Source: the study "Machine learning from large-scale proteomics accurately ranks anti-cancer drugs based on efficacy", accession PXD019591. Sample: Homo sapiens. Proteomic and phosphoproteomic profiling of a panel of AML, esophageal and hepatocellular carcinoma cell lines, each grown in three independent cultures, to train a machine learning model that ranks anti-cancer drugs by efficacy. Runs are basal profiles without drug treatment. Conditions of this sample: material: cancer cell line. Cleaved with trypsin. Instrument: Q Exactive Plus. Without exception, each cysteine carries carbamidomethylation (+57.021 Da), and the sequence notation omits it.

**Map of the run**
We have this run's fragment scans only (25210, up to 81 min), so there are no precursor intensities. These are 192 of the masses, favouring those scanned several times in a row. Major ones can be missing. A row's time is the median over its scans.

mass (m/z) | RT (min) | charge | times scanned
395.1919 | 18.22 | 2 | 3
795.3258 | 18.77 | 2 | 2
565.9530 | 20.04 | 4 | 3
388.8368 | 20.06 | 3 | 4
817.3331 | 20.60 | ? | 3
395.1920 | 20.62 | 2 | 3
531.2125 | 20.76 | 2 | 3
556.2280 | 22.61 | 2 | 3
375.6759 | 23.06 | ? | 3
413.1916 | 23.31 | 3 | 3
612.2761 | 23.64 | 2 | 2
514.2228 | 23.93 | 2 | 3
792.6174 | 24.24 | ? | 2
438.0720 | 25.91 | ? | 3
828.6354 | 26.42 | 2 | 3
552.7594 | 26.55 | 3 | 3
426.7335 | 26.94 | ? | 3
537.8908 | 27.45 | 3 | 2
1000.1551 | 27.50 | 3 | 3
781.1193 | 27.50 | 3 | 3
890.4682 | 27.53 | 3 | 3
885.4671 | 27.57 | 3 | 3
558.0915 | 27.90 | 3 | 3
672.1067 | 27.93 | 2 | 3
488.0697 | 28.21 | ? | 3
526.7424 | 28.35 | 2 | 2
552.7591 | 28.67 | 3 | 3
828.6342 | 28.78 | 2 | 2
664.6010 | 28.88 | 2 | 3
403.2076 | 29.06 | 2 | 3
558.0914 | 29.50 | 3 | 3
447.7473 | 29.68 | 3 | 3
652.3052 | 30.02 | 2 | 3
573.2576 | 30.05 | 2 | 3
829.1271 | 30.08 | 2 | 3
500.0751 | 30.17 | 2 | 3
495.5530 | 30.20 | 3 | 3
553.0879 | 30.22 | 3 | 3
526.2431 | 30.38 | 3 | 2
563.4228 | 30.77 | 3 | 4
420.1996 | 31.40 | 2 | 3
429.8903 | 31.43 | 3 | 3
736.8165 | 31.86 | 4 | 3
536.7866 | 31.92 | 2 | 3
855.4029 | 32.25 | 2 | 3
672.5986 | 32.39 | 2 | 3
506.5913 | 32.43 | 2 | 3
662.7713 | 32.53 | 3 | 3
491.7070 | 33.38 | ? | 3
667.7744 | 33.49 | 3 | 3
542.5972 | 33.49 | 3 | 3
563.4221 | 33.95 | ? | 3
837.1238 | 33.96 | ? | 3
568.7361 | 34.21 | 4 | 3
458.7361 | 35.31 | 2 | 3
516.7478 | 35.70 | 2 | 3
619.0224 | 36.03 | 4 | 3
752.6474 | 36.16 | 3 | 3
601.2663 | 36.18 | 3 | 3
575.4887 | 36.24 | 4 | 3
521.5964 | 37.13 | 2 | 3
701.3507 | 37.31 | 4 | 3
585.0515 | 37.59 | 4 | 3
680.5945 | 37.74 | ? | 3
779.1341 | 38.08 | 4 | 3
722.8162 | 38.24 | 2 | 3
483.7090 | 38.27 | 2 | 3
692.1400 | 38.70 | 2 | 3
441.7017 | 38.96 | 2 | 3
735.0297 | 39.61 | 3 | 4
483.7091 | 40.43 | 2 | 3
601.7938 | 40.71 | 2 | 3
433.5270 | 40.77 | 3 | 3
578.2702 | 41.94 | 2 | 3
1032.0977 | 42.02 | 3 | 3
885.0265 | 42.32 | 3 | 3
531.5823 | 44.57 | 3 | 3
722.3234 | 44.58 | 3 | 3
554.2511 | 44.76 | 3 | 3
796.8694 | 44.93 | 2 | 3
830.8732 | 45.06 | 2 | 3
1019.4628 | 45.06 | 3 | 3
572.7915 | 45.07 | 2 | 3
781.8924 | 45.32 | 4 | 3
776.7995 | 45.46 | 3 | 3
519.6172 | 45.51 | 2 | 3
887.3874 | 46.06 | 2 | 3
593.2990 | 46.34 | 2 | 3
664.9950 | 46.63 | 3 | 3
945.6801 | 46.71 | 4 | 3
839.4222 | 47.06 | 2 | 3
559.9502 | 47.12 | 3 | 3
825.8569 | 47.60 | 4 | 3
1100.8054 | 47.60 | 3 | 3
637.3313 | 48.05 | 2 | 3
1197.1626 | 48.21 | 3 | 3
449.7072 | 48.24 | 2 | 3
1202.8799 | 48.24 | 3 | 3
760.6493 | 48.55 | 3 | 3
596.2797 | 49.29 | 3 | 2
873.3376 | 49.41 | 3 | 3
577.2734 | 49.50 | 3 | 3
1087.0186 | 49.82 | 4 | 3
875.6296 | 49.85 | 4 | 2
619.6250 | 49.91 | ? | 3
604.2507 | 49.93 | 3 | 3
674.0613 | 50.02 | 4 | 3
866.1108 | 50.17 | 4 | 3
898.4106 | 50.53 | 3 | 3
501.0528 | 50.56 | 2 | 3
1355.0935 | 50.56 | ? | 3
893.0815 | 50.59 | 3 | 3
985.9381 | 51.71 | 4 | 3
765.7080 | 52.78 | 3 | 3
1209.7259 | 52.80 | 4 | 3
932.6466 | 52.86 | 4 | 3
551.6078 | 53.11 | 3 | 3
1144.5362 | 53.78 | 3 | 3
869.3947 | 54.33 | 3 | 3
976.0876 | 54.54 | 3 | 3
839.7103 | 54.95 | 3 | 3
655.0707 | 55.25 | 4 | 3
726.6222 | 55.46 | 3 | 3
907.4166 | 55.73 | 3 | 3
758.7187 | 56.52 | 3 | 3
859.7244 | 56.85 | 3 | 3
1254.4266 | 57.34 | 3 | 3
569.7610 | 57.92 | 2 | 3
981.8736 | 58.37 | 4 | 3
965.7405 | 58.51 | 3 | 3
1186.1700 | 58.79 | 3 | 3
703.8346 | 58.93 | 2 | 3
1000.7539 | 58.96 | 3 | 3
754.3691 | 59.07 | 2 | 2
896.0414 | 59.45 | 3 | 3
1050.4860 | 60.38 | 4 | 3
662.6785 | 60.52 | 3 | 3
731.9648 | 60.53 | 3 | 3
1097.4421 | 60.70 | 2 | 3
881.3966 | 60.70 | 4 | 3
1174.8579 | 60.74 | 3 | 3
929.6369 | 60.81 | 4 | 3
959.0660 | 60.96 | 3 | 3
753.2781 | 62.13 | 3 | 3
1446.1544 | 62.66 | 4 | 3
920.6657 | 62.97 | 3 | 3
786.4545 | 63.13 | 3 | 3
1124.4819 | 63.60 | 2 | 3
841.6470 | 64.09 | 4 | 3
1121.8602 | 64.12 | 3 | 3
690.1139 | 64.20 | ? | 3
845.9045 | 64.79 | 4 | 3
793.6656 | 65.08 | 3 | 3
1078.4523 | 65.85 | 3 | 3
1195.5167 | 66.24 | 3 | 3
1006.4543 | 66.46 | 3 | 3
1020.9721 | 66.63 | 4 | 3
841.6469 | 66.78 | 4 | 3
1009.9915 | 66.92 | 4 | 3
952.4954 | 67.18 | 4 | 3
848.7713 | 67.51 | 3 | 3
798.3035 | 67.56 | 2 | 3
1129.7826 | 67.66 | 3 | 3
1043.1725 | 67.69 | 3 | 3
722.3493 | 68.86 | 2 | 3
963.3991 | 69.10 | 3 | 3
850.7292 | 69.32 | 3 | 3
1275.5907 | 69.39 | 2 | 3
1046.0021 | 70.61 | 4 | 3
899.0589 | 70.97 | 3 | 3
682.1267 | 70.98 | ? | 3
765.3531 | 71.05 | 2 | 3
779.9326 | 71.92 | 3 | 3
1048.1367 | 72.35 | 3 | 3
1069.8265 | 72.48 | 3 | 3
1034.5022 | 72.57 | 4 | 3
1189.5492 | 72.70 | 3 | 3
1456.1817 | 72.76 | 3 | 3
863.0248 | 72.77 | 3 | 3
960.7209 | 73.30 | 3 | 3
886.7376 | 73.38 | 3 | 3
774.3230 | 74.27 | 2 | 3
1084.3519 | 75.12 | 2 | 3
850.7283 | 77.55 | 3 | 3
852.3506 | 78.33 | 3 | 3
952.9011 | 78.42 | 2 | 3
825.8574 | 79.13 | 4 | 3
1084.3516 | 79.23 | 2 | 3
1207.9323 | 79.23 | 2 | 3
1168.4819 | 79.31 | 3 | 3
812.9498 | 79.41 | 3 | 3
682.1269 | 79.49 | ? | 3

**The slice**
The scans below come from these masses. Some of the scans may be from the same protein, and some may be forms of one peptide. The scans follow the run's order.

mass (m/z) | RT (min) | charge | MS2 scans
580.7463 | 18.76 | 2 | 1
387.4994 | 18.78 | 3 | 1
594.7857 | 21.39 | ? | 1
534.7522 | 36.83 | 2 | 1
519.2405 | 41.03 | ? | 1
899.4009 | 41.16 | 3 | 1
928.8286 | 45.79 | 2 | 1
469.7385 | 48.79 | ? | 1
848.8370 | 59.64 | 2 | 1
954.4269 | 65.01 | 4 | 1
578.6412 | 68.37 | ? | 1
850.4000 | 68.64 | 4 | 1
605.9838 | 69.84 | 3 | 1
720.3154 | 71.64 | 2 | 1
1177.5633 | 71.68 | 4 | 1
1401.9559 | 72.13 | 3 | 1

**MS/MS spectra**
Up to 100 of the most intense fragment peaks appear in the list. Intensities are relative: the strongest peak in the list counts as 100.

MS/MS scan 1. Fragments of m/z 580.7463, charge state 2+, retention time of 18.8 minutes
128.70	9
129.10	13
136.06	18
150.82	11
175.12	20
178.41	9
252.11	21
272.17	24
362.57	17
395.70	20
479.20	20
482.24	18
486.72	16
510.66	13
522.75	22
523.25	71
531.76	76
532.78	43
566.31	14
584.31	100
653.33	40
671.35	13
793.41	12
Peptide candidates: {"TNGHS[Phospho]PSQPR": 0.95}
Protein: PALM2-AKAP2 fusion protein (PALM2AKAP2, Q9Y2D5)
Marked peaks:
ion	m/z
y1	175.12
y2	272.17
y7-H3PO4++	395.70
b5-H3PO4	479.20
parent-H3PO4++	531.76
y5-H2O	566.31
y5	584.31
y6-H3PO4	653.33

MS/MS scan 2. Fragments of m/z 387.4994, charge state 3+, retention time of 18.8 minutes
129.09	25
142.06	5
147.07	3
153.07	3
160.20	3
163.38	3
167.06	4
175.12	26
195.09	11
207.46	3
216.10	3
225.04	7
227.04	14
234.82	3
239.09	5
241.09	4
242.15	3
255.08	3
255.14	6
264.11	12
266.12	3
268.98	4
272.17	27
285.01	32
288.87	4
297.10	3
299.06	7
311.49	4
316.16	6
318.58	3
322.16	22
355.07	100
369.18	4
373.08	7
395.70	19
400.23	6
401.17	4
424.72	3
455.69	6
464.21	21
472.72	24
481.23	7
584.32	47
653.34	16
Same neutral mass as scan 1, in a different charge state and at about the same time. Recurring here: scan 1's y1, y2 and y5.
Peptide candidates: {"TNGHS[Phospho]PSQPR": 0.99}
Protein: PALM2-AKAP2 fusion protein (PALM2AKAP2, Q9Y2D5)
Marked peaks:
ion	m/z
y1	175.12
b2	216.10
y2-NH3	255.14
y2	272.17
y7-H3PO4++	395.70
y3	400.23
y9-H3PO4++	481.23
y5	584.32
y6-H3PO4	653.34

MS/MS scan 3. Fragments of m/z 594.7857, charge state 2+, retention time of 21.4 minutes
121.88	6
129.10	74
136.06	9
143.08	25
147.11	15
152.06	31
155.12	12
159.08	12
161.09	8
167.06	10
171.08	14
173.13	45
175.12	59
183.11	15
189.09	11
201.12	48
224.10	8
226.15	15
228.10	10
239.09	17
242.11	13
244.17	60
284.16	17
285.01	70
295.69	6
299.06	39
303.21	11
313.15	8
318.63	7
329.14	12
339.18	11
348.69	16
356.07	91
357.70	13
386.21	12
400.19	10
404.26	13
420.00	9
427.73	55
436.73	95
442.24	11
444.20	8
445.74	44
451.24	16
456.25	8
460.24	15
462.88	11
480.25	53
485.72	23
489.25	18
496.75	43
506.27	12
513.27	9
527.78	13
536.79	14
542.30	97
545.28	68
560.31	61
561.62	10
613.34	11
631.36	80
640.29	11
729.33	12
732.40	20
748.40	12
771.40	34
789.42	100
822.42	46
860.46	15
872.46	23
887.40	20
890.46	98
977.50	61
Peptide candidates: {"ISTGTASS[Phospho]TKR": 0.80, "ISTGTAS[Phospho]STKR": 0.20}
Too few site-determining ions to place the modification firmly.
Protein: Cytospin-A (SPECC1L, Q69YQ0)
Marked peaks for the leading candidate:
ion	m/z
a2	173.13
y1	175.12
b2-H2O	183.11
b2	201.12
b3-H2O	284.16
y2	303.21
y3	404.26
y8++	444.20
y9-H3PO4++	445.74
b5	460.24
y9-H2O++	485.72
y10-H3PO4++	489.25
y5-H3PO4	560.31
y6-H3PO4	631.36
y6	729.33
y7-H3PO4	732.40
y8-H3PO4	789.42
y8	887.40
y9-H3PO4	890.46
y10-H3PO4	977.50

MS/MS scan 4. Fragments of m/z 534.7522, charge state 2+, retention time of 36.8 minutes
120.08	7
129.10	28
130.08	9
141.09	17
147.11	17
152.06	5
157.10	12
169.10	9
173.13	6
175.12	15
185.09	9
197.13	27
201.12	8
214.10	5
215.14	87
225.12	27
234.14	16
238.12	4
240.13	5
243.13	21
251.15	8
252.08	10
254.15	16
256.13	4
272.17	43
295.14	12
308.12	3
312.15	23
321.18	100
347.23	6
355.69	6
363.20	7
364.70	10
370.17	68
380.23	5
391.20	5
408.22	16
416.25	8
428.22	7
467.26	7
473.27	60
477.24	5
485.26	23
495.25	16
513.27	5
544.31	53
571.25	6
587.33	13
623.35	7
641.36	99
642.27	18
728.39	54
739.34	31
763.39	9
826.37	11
Peptide candidates: {"ELSPAGS[Phospho]ISK": 0.98}
Protein: Poly(A)-specific ribonuclease PARN (PARN, O95453)
Marked peaks:
ion	m/z
y1-H2O	129.10
y1-NH3	130.08
y1	147.11
internal SP-CO	157.10
internal PA	169.10
internal LS-CO	173.13
internal SP	185.09
internal LS	201.12
a2	215.14
b2-H2O	225.12
y2	234.14
internal SPA-H2O	238.12
b2	243.13
internal SPA	256.13
b3-H2O	312.15
y7-H3PO4++	321.18
y3	347.23
y8-H3PO4++	364.70
y7++	370.17
y4-H3PO4	416.25
y5-H3PO4	473.27
y6-H3PO4	544.31
y5	571.25
y7-H3PO4	641.36
y8-H3PO4	728.39
y7	739.34
y8	826.37

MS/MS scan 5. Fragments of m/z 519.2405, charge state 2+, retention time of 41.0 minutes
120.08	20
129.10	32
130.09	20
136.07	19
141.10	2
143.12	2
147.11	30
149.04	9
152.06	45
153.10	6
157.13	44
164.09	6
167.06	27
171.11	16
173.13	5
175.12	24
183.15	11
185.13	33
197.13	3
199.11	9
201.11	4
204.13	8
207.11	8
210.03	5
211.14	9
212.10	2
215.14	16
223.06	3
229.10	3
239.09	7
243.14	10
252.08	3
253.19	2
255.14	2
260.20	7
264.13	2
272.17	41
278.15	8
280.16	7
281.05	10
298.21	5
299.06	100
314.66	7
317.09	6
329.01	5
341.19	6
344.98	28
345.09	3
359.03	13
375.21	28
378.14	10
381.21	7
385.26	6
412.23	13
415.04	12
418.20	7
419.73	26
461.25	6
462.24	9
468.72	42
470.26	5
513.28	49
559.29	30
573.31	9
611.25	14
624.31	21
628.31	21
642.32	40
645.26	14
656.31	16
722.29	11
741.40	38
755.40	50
Peptide candidates: {"TPLS[Phospho]PSPMK": 0.99}
Protein: Cytospin-A (SPECC1L, Q69YQ0)
Marked peaks:
ion	m/z
y1-H2O	129.10
y1-NH3	130.09
y1	147.11
a2	171.11
b2	199.11
y2	278.15
y6-H3PO4++	314.66
y3	375.21
internal PLS[Phospho]	378.14
b4-H3PO4	381.21
y8-H3PO4++	419.73
y4	462.24
y8++	468.72
y5	559.29
y6-H3PO4	628.31
b6-H2O	645.26
y7-H3PO4	741.40

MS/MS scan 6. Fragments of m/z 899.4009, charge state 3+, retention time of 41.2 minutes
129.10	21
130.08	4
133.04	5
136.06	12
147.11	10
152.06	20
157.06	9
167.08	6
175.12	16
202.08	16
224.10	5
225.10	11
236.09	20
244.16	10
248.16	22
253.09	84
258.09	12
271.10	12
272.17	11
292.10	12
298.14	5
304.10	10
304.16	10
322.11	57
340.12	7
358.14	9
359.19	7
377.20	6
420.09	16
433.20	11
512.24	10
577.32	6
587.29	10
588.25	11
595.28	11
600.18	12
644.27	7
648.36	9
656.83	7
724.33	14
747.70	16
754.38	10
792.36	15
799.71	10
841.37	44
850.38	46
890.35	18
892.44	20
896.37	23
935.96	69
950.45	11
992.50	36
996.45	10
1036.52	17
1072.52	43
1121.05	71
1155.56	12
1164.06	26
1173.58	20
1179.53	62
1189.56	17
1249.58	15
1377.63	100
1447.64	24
Peptide candidates: {"NSS[Phospho]SPCISGTTHTLHDSSVASIETK": 0.55, "NSSS[Phospho]PCISGTTHTLHDSSVASIETK": 0.35, "NS[Phospho]SSPCISGTTHTLHDSSVASIETK": 0.05}
Too few site-determining ions to place the modification firmly.
Protein: Protein DOP1A (DOP1A, Q5JWR5)
Marked peaks for the leading candidate:
ion	m/z
y1-H2O	129.10
y1-NH3	130.08
immonium C(cam)	133.04
y1	147.11
b2	202.08
y2	248.16
b3-H3PO4	271.10
internal HDS-H2O	322.11
internal HDS	340.12
b4-H3PO4	358.14
y3-H2O	359.19
y3	377.20
y5	577.32
y11++	587.29
y6	648.36
y14-NH3++	754.38
y17++	892.44
y18++	935.96
y19++	992.50
y10	1036.52
y20++	1072.52
y21++	1121.05
y11-H2O	1155.56
y11	1173.58

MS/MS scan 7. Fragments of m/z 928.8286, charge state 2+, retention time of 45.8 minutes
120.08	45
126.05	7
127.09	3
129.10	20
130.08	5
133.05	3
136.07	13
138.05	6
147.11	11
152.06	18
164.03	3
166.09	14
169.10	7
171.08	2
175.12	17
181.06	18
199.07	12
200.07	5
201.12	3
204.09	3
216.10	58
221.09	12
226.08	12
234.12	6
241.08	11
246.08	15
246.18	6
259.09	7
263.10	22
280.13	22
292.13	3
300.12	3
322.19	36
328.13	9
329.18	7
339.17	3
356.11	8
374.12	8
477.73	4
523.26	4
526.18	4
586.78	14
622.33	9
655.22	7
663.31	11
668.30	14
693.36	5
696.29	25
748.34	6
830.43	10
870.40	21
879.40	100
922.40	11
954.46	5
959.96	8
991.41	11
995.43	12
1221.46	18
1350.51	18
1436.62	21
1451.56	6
Peptide candidates: {"SQLDDHPES[Phospho]DDEENF": 0.99}
Protein: CCAAT/enhancer-binding protein zeta (CEBPZ, Q03701)
Marked peaks:
ion	m/z
immonium F	120.08
y1	166.09
b2-NH3	199.07
b2	216.10
y2-NH3	263.10
y2	280.13
b3	329.18
internal DEE-H2O	356.11
internal DEE	374.12
a6	668.30
b6	696.29
b8	922.40
b9-H3PO4	991.41
b11-H3PO4	1221.46
b12-H3PO4	1350.51

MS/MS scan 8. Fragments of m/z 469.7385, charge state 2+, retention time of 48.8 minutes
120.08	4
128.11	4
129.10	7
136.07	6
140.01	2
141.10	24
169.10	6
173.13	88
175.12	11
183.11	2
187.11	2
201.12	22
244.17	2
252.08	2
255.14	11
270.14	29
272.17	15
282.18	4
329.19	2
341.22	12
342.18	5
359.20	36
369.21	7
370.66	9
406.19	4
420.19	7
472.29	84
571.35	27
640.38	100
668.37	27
Peptide candidates: {"SLS[Phospho]VLSPR": 0.99}
Protein: Smoothelin (SMTN, P53814)
Marked peaks:
ion	m/z
a2	173.13
y1	175.12
b2-H2O	183.11
b2	201.12
y2-NH3	255.14
b3-H3PO4	270.14
y2	272.17
y3-NH3	342.18
y3	359.20
b4-H3PO4	369.21
y4	472.29
y5	571.35
y6-H3PO4	640.38

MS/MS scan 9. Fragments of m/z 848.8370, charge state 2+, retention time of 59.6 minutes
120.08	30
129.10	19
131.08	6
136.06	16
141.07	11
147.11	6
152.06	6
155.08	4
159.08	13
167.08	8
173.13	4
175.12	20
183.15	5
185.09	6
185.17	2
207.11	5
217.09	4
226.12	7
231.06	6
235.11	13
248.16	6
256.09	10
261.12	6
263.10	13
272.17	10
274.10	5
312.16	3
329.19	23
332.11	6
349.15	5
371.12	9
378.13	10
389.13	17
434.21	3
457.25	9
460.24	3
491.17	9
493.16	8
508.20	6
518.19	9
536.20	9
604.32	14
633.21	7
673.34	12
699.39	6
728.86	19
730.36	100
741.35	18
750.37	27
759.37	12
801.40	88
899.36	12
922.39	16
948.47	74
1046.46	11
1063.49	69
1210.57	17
Peptide candidates: {"GTDDFDFAGS[Phospho]FQGPR": 0.99}
Protein: CCAAT/enhancer-binding protein zeta (CEBPZ, Q03701)
Marked peaks:
ion	m/z
immonium F	120.08
a2	131.08
b2-H2O	141.07
internal GP	155.08
b2	159.08
y1	175.12
internal DD	231.06
internal DF-CO	235.11
b3-H2O	256.09
internal DF	263.10
y2	272.17
b3	274.10
y3-NH3	312.16
y3	329.19
internal TDD	332.11
b4-H2O	371.12
internal DDF	378.13
b4	389.13
y4	457.25
internal DDFD	493.16
a5	508.20
b5-H2O	518.19
b5	536.20
y5	604.32
b6-H2O	633.21
y6-H3PO4	673.34
y7-H3PO4	730.36
y8-H3PO4	801.40
y9-H3PO4	948.47
y10-H3PO4	1063.49
y11-H3PO4	1210.57

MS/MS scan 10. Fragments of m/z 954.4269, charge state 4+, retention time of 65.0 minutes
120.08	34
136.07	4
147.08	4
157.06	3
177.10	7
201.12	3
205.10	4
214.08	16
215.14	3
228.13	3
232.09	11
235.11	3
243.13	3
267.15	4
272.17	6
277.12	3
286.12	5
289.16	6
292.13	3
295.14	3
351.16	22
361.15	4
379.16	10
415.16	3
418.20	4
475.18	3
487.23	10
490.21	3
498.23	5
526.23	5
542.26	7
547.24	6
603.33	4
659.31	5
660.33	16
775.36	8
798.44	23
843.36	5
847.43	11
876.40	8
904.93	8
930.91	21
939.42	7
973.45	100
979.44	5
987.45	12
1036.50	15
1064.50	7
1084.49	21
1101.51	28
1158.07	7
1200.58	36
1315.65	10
Peptide candidates: {"SSGFFSS[Phospho]FEESDIENHLISGHNIVQPTDIEENR": 0.45, "SSGFFS[Phospho]SFEESDIENHLISGHNIVQPTDIEENR": 0.30, "SSGFFSSFEES[Phospho]DIENHLISGHNIVQPTDIEENR": 0.10, "none of these": 0.15}
Too few site-determining ions to place the modification firmly.
Protein: TBC1 domain family member 1 (TBC1D1, Q86TI0)
Marked peaks for the leading candidate:
ion	m/z
immonium F	120.08
a2	147.08
b2-H2O	157.06
internal GF-CO	177.10
internal IS	201.12
internal GF	205.10
b3-H2O	214.08
internal IE-CO	215.14
internal NI	228.13
b3	232.09
internal FS	235.11
internal IE	243.13
internal FF-CO	267.15
internal FE	277.12
y2	289.16
internal SGF	292.13
internal FF	295.14
a4	351.16
b4-H2O	361.15
b4	379.16
y3	418.20
y8++	487.23
a5	498.23
b5	526.23
y9-H2O++	542.26
y4	547.24
y5	660.33
y6	775.36
y7	876.40
y8	973.45
y9-NH3	1084.49
y9	1101.51
y20++	1158.07
y10	1200.58
y23++	1315.65

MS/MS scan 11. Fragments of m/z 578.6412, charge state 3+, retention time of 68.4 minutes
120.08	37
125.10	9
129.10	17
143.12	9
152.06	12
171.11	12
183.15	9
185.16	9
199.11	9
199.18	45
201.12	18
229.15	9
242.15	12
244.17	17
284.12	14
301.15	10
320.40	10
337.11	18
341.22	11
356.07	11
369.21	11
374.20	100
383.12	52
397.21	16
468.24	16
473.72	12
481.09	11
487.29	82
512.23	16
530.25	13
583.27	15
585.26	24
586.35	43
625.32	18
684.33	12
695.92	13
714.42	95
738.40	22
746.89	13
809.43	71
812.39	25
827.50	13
Peptide candidates: {"ILDPEGLALGAVIAS[Phospho]SK": 0.45, "ILDPEGLALGAVIASS[Phospho]K": 0.45}
Too few site-determining ions to place the modification firmly.
Protein: pre-rRNA 2'-O-ribose RNA methyltransferase FTSJ3 (FTSJ3, Q8IY81)
Marked peaks for the leading candidate:
ion	m/z
y1-H2O	129.10
internal GL-CO	143.12
internal GL	171.11
a2	199.18
internal GLA	242.15
internal PEG	284.12
internal LGAV	341.22
y4-H3PO4	374.20
internal PEGL	397.21
internal PEGLA	468.24
y5-H3PO4	487.29
y5	585.26
y6-H3PO4	586.35
b6	625.32
y6	684.33
y8-H3PO4	714.42
b7	738.40
b8	809.43
y8	812.39
y9-H3PO4	827.50

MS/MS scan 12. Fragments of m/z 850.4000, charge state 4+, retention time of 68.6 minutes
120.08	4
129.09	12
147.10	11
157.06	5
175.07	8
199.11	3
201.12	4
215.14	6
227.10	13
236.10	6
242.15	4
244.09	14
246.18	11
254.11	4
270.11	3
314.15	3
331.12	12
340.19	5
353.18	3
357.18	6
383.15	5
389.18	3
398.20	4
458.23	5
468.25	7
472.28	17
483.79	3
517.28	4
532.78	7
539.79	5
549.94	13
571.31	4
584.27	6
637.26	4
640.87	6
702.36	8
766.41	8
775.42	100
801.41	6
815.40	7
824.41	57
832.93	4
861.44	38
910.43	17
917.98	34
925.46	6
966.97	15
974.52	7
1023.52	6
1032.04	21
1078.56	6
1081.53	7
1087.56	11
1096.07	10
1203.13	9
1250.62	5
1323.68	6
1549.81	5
Peptide candidates: {"SSSS[Phospho]PELQTLQDILGDPGDKADVGRLS[Phospho]PEVK": 0.55, "SSS[Phospho]SPELQTLQDILGDPGDKADVGRLS[Phospho]PEVK": 0.25, "SS[Phospho]SSPELQTLQDILGDPGDKADVGRLS[Phospho]PEVK": 0.10, "S[Phospho]SSSPELQTLQDILGDPGDKADVGRLS[Phospho]PEVK": 0.05}
Too few site-determining ions to place the modification firmly.
Protein: Tuberin (TSC2, P49815)
Marked peaks for the leading candidate:
ion	m/z
b2-H2O	157.06
b2	175.07
internal PE-CO	199.11
internal TL	215.14
internal PE	227.10
internal LQ	242.15
b3-H2O	244.09
y2	246.18
internal GDP	270.11
b4-H3PO4	331.12
internal PEL	340.19
internal LQD	357.18
internal PGDK	398.20
internal TLQD	458.23
internal PELQ	468.25
y4	472.28
y9-H3PO4++	483.79
y9++	532.78
y15+++	549.94
internal PGDKAD	584.27
y12-H3PO4++	640.87
y15-H3PO4++	775.42
y15-H2O++	815.40
y15++	824.41
y16-H3PO4++	832.93
y17-H3PO4++	861.44
y17++	910.43
y18-H3PO4++	917.98
y18++	966.97
y19-H3PO4++	974.52
y19++	1023.52
y20-H3PO4++	1032.04
y21-H3PO4++	1096.07
y23-H3PO4++	1203.13
y11	1250.62

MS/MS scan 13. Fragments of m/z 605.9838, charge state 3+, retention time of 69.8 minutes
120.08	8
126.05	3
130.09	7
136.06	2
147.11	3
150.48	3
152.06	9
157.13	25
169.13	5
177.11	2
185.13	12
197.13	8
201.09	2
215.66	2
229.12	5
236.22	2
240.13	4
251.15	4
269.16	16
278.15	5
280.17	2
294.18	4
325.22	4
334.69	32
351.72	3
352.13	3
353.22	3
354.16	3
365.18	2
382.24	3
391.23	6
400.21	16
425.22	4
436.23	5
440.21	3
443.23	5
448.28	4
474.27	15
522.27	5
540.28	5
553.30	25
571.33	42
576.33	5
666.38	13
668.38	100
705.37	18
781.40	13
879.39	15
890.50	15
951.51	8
Peptide candidates: {"LGS[Phospho]IAEIDLGVPPPVMK": 0.99}
Protein: Serrate RNA effector molecule homolog (SRRT, Q9BXP5)
Marked peaks:
ion	m/z
y1-NH3	130.09
y1	147.11
internal VP-CO	169.13
internal VP	197.13
internal AE	201.09
internal ID	229.12
b3-H3PO4	240.13
y2	278.15
internal VPP	294.18
y6++	334.69
internal S[Phospho]IA	352.13
b4-H3PO4	353.22
internal VPPP	391.23
internal PPVM	425.22
y4	474.27
internal PPPVM	522.27
b6-H3PO4	553.30
y5	571.33
b7-H3PO4	666.38
y6	668.38
b8-H3PO4	781.40
b8	879.39
b10-H3PO4	951.51

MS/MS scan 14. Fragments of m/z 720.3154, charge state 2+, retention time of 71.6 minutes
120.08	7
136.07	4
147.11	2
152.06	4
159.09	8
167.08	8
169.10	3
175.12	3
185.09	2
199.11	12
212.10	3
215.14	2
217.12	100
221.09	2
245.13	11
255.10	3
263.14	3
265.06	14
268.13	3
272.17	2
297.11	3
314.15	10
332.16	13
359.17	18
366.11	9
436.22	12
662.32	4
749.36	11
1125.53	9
Peptide candidates: {"S[Phospho]PTPAPFSPFNPT": 0.80, "SPT[Phospho]PAPFSPFNPT": 0.10}
Too few site-determining ions to place the modification firmly.
Protein: ETS-related transcription factor Elf-4 (ELF4, Q99607)
Marked peaks for the leading candidate:
ion	m/z
immonium F	120.08
b2-H3PO4	167.08
internal PA	169.10
internal SP	185.09
y2-H2O	199.11
internal NP	212.10
y2	217.12
internal PF	245.13
b2	265.06
b3-H3PO4	268.13
internal PFS-H2O	314.15
internal PFS	332.16
internal PFN	359.17
b3	366.11
b5-H3PO4	436.22
y6	662.32
b11-H3PO4	1125.53

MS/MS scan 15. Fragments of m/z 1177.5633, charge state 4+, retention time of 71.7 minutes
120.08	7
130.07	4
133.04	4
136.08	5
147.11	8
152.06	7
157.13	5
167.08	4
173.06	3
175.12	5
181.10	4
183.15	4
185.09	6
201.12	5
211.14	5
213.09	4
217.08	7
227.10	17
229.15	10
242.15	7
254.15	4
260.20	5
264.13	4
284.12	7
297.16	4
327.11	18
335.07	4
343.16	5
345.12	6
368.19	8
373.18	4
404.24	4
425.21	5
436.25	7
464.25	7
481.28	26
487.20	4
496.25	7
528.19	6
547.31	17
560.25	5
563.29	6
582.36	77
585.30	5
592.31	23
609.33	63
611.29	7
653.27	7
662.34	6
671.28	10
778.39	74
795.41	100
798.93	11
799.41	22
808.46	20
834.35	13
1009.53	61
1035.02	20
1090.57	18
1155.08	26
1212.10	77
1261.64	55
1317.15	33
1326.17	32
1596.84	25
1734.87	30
Peptide candidates: {"LAS[Phospho]NLQWPSCPTQYSELQVDIQNLEDSPFQKPLHDSEIAK selected as M+1": 0.85, "none of these": 0.15}
Protein: DNA topoisomerase 2-binding protein 1 (TOPBP1, Q92547)
Marked peaks:
ion	m/z
immonium F	120.08
immonium C(cam)	133.04
immonium Y	136.08
y1	147.11
a2	157.13
internal PS-H2O	167.08
internal PL-CO	183.15
internal PS	185.09
y2-NH3	201.12
internal PL	211.14
internal SE	217.08
internal LQ	242.15
b3-H3PO4	254.15
internal PSC-H2O	327.11
internal QVD	343.16
internal PSC	345.12
b4-H3PO4	368.19
internal PFQ	373.18
b5-H3PO4	481.28
internal CPTQ	487.20
y5	547.31
b6-H3PO4	609.33
y6	662.34
internal PSCPTQ	671.28
b7-H3PO4	795.41
y14++	798.93
y7	799.41
y9	1009.53
y20++	1155.08
y23-H2O++	1317.15
y23++	1326.17
y14	1596.84

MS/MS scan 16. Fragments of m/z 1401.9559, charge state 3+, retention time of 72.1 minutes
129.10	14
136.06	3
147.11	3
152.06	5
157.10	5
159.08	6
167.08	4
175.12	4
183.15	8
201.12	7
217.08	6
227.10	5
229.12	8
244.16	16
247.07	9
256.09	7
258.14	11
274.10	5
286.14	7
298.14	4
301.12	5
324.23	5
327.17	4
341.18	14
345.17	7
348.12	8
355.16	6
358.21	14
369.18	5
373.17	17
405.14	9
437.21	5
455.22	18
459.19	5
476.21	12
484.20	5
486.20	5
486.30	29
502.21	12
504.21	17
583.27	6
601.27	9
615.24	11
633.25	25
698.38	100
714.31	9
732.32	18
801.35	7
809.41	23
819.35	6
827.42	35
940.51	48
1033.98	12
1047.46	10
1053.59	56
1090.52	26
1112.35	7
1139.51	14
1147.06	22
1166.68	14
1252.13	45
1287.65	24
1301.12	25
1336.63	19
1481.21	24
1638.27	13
Peptide candidates: {"MDTGVEVSDIGSQDAPIILS[Phospho]DS[Phospho]EEEEMIILEPDKNPK": 0.99}
Protein: Exosome complex component RRP45 (EXOSC9, Q06265)
Marked peaks:
ion	m/z
y1-H2O	129.10
y1	147.11
internal GV	157.10
internal VE-CO	201.12
internal DT	217.08
internal EP	227.10
internal VE	229.12
y2	244.16
b2	247.07
internal DTG-H2O	256.09
internal TGV	258.14
internal DTG	274.10
internal GVE	286.14
internal PII	324.23
y3-NH3	341.18
b3	348.12
y3	358.21
internal DTGV	373.17
b4	405.14
internal PDKN	455.22
a5	476.21
b5-H2O	486.20
y4	486.30
b5	504.21
b6-H2O	615.24
b6	633.25
y6	698.38
b7-H2O	714.31
b7	732.32
y7-H2O	809.41
b8	819.35
y7	827.42
y8	940.51
b10	1047.46
y9	1053.59
y19-H3PO4++	1139.51
y10	1166.68
y22-H3PO4++	1301.12
y23-H3PO4++	1336.63

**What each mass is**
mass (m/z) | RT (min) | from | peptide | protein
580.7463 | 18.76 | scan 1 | TNGHS[Phospho]PSQPR | PALM2AKAP2
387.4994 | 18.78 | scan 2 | TNGHS[Phospho]PSQPR | PALM2AKAP2
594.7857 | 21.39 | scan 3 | ISTGTASS[Phospho]TKR (site uncertain) | SPECC1L
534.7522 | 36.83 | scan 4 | ELSPAGS[Phospho]ISK | PARN
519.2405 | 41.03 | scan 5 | TPLS[Phospho]PSPMK | SPECC1L
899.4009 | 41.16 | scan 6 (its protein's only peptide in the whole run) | NSS[Phospho]SPCISGTTHTLHDSSVASIETK (site uncertain) | DOP1A (rests on one peptide)
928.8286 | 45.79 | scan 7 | SQLDDHPES[Phospho]DDEENF | CEBPZ
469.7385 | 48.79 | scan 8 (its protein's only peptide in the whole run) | SLS[Phospho]VLSPR | SMTN (rests on one peptide)
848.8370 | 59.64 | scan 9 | GTDDFDFAGS[Phospho]FQGPR | CEBPZ
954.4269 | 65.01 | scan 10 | SSGFFSS[Phospho]FEESDIENHLISGHNIVQPTDIEENR (site uncertain) | TBC1D1
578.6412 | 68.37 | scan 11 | ILDPEGLALGAVIAS[Phospho]SK (site uncertain) | FTSJ3
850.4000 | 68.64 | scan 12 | SSSS[Phospho]PELQTLQDILGDPGDKADVGRLS[Phospho]PEVK (site uncertain) | TSC2
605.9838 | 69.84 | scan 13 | LGS[Phospho]IAEIDLGVPPPVMK | SRRT
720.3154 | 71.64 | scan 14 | S[Phospho]PTPAPFSPFNPT (site uncertain) | ELF4
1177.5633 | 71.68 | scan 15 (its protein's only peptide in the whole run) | LAS[Phospho]NLQWPSCPTQYSELQVDIQNLEDSPFQKPLHDSEIAK selected as M+1 | TOPBP1 (rests on one peptide)
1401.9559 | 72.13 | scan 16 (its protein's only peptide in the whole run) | MDTGVEVSDIGSQDAPIILS[Phospho]DS[Phospho]EEEEMIILEPDKNPK | EXOSC9 (rests on one peptide)

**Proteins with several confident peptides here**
- Scans 3 and 5: 2 peptides of Cytospin-A (SPECC1L, Q69YQ0). These scans cover residues 100-110 and 865-873 of its 1117 residues.
- Scans 7 and 9: 2 peptides of CCAAT/enhancer-binding protein zeta (CEBPZ, Q03701). These scans cover residues 621-635 and 950-964 of its 1054 residues.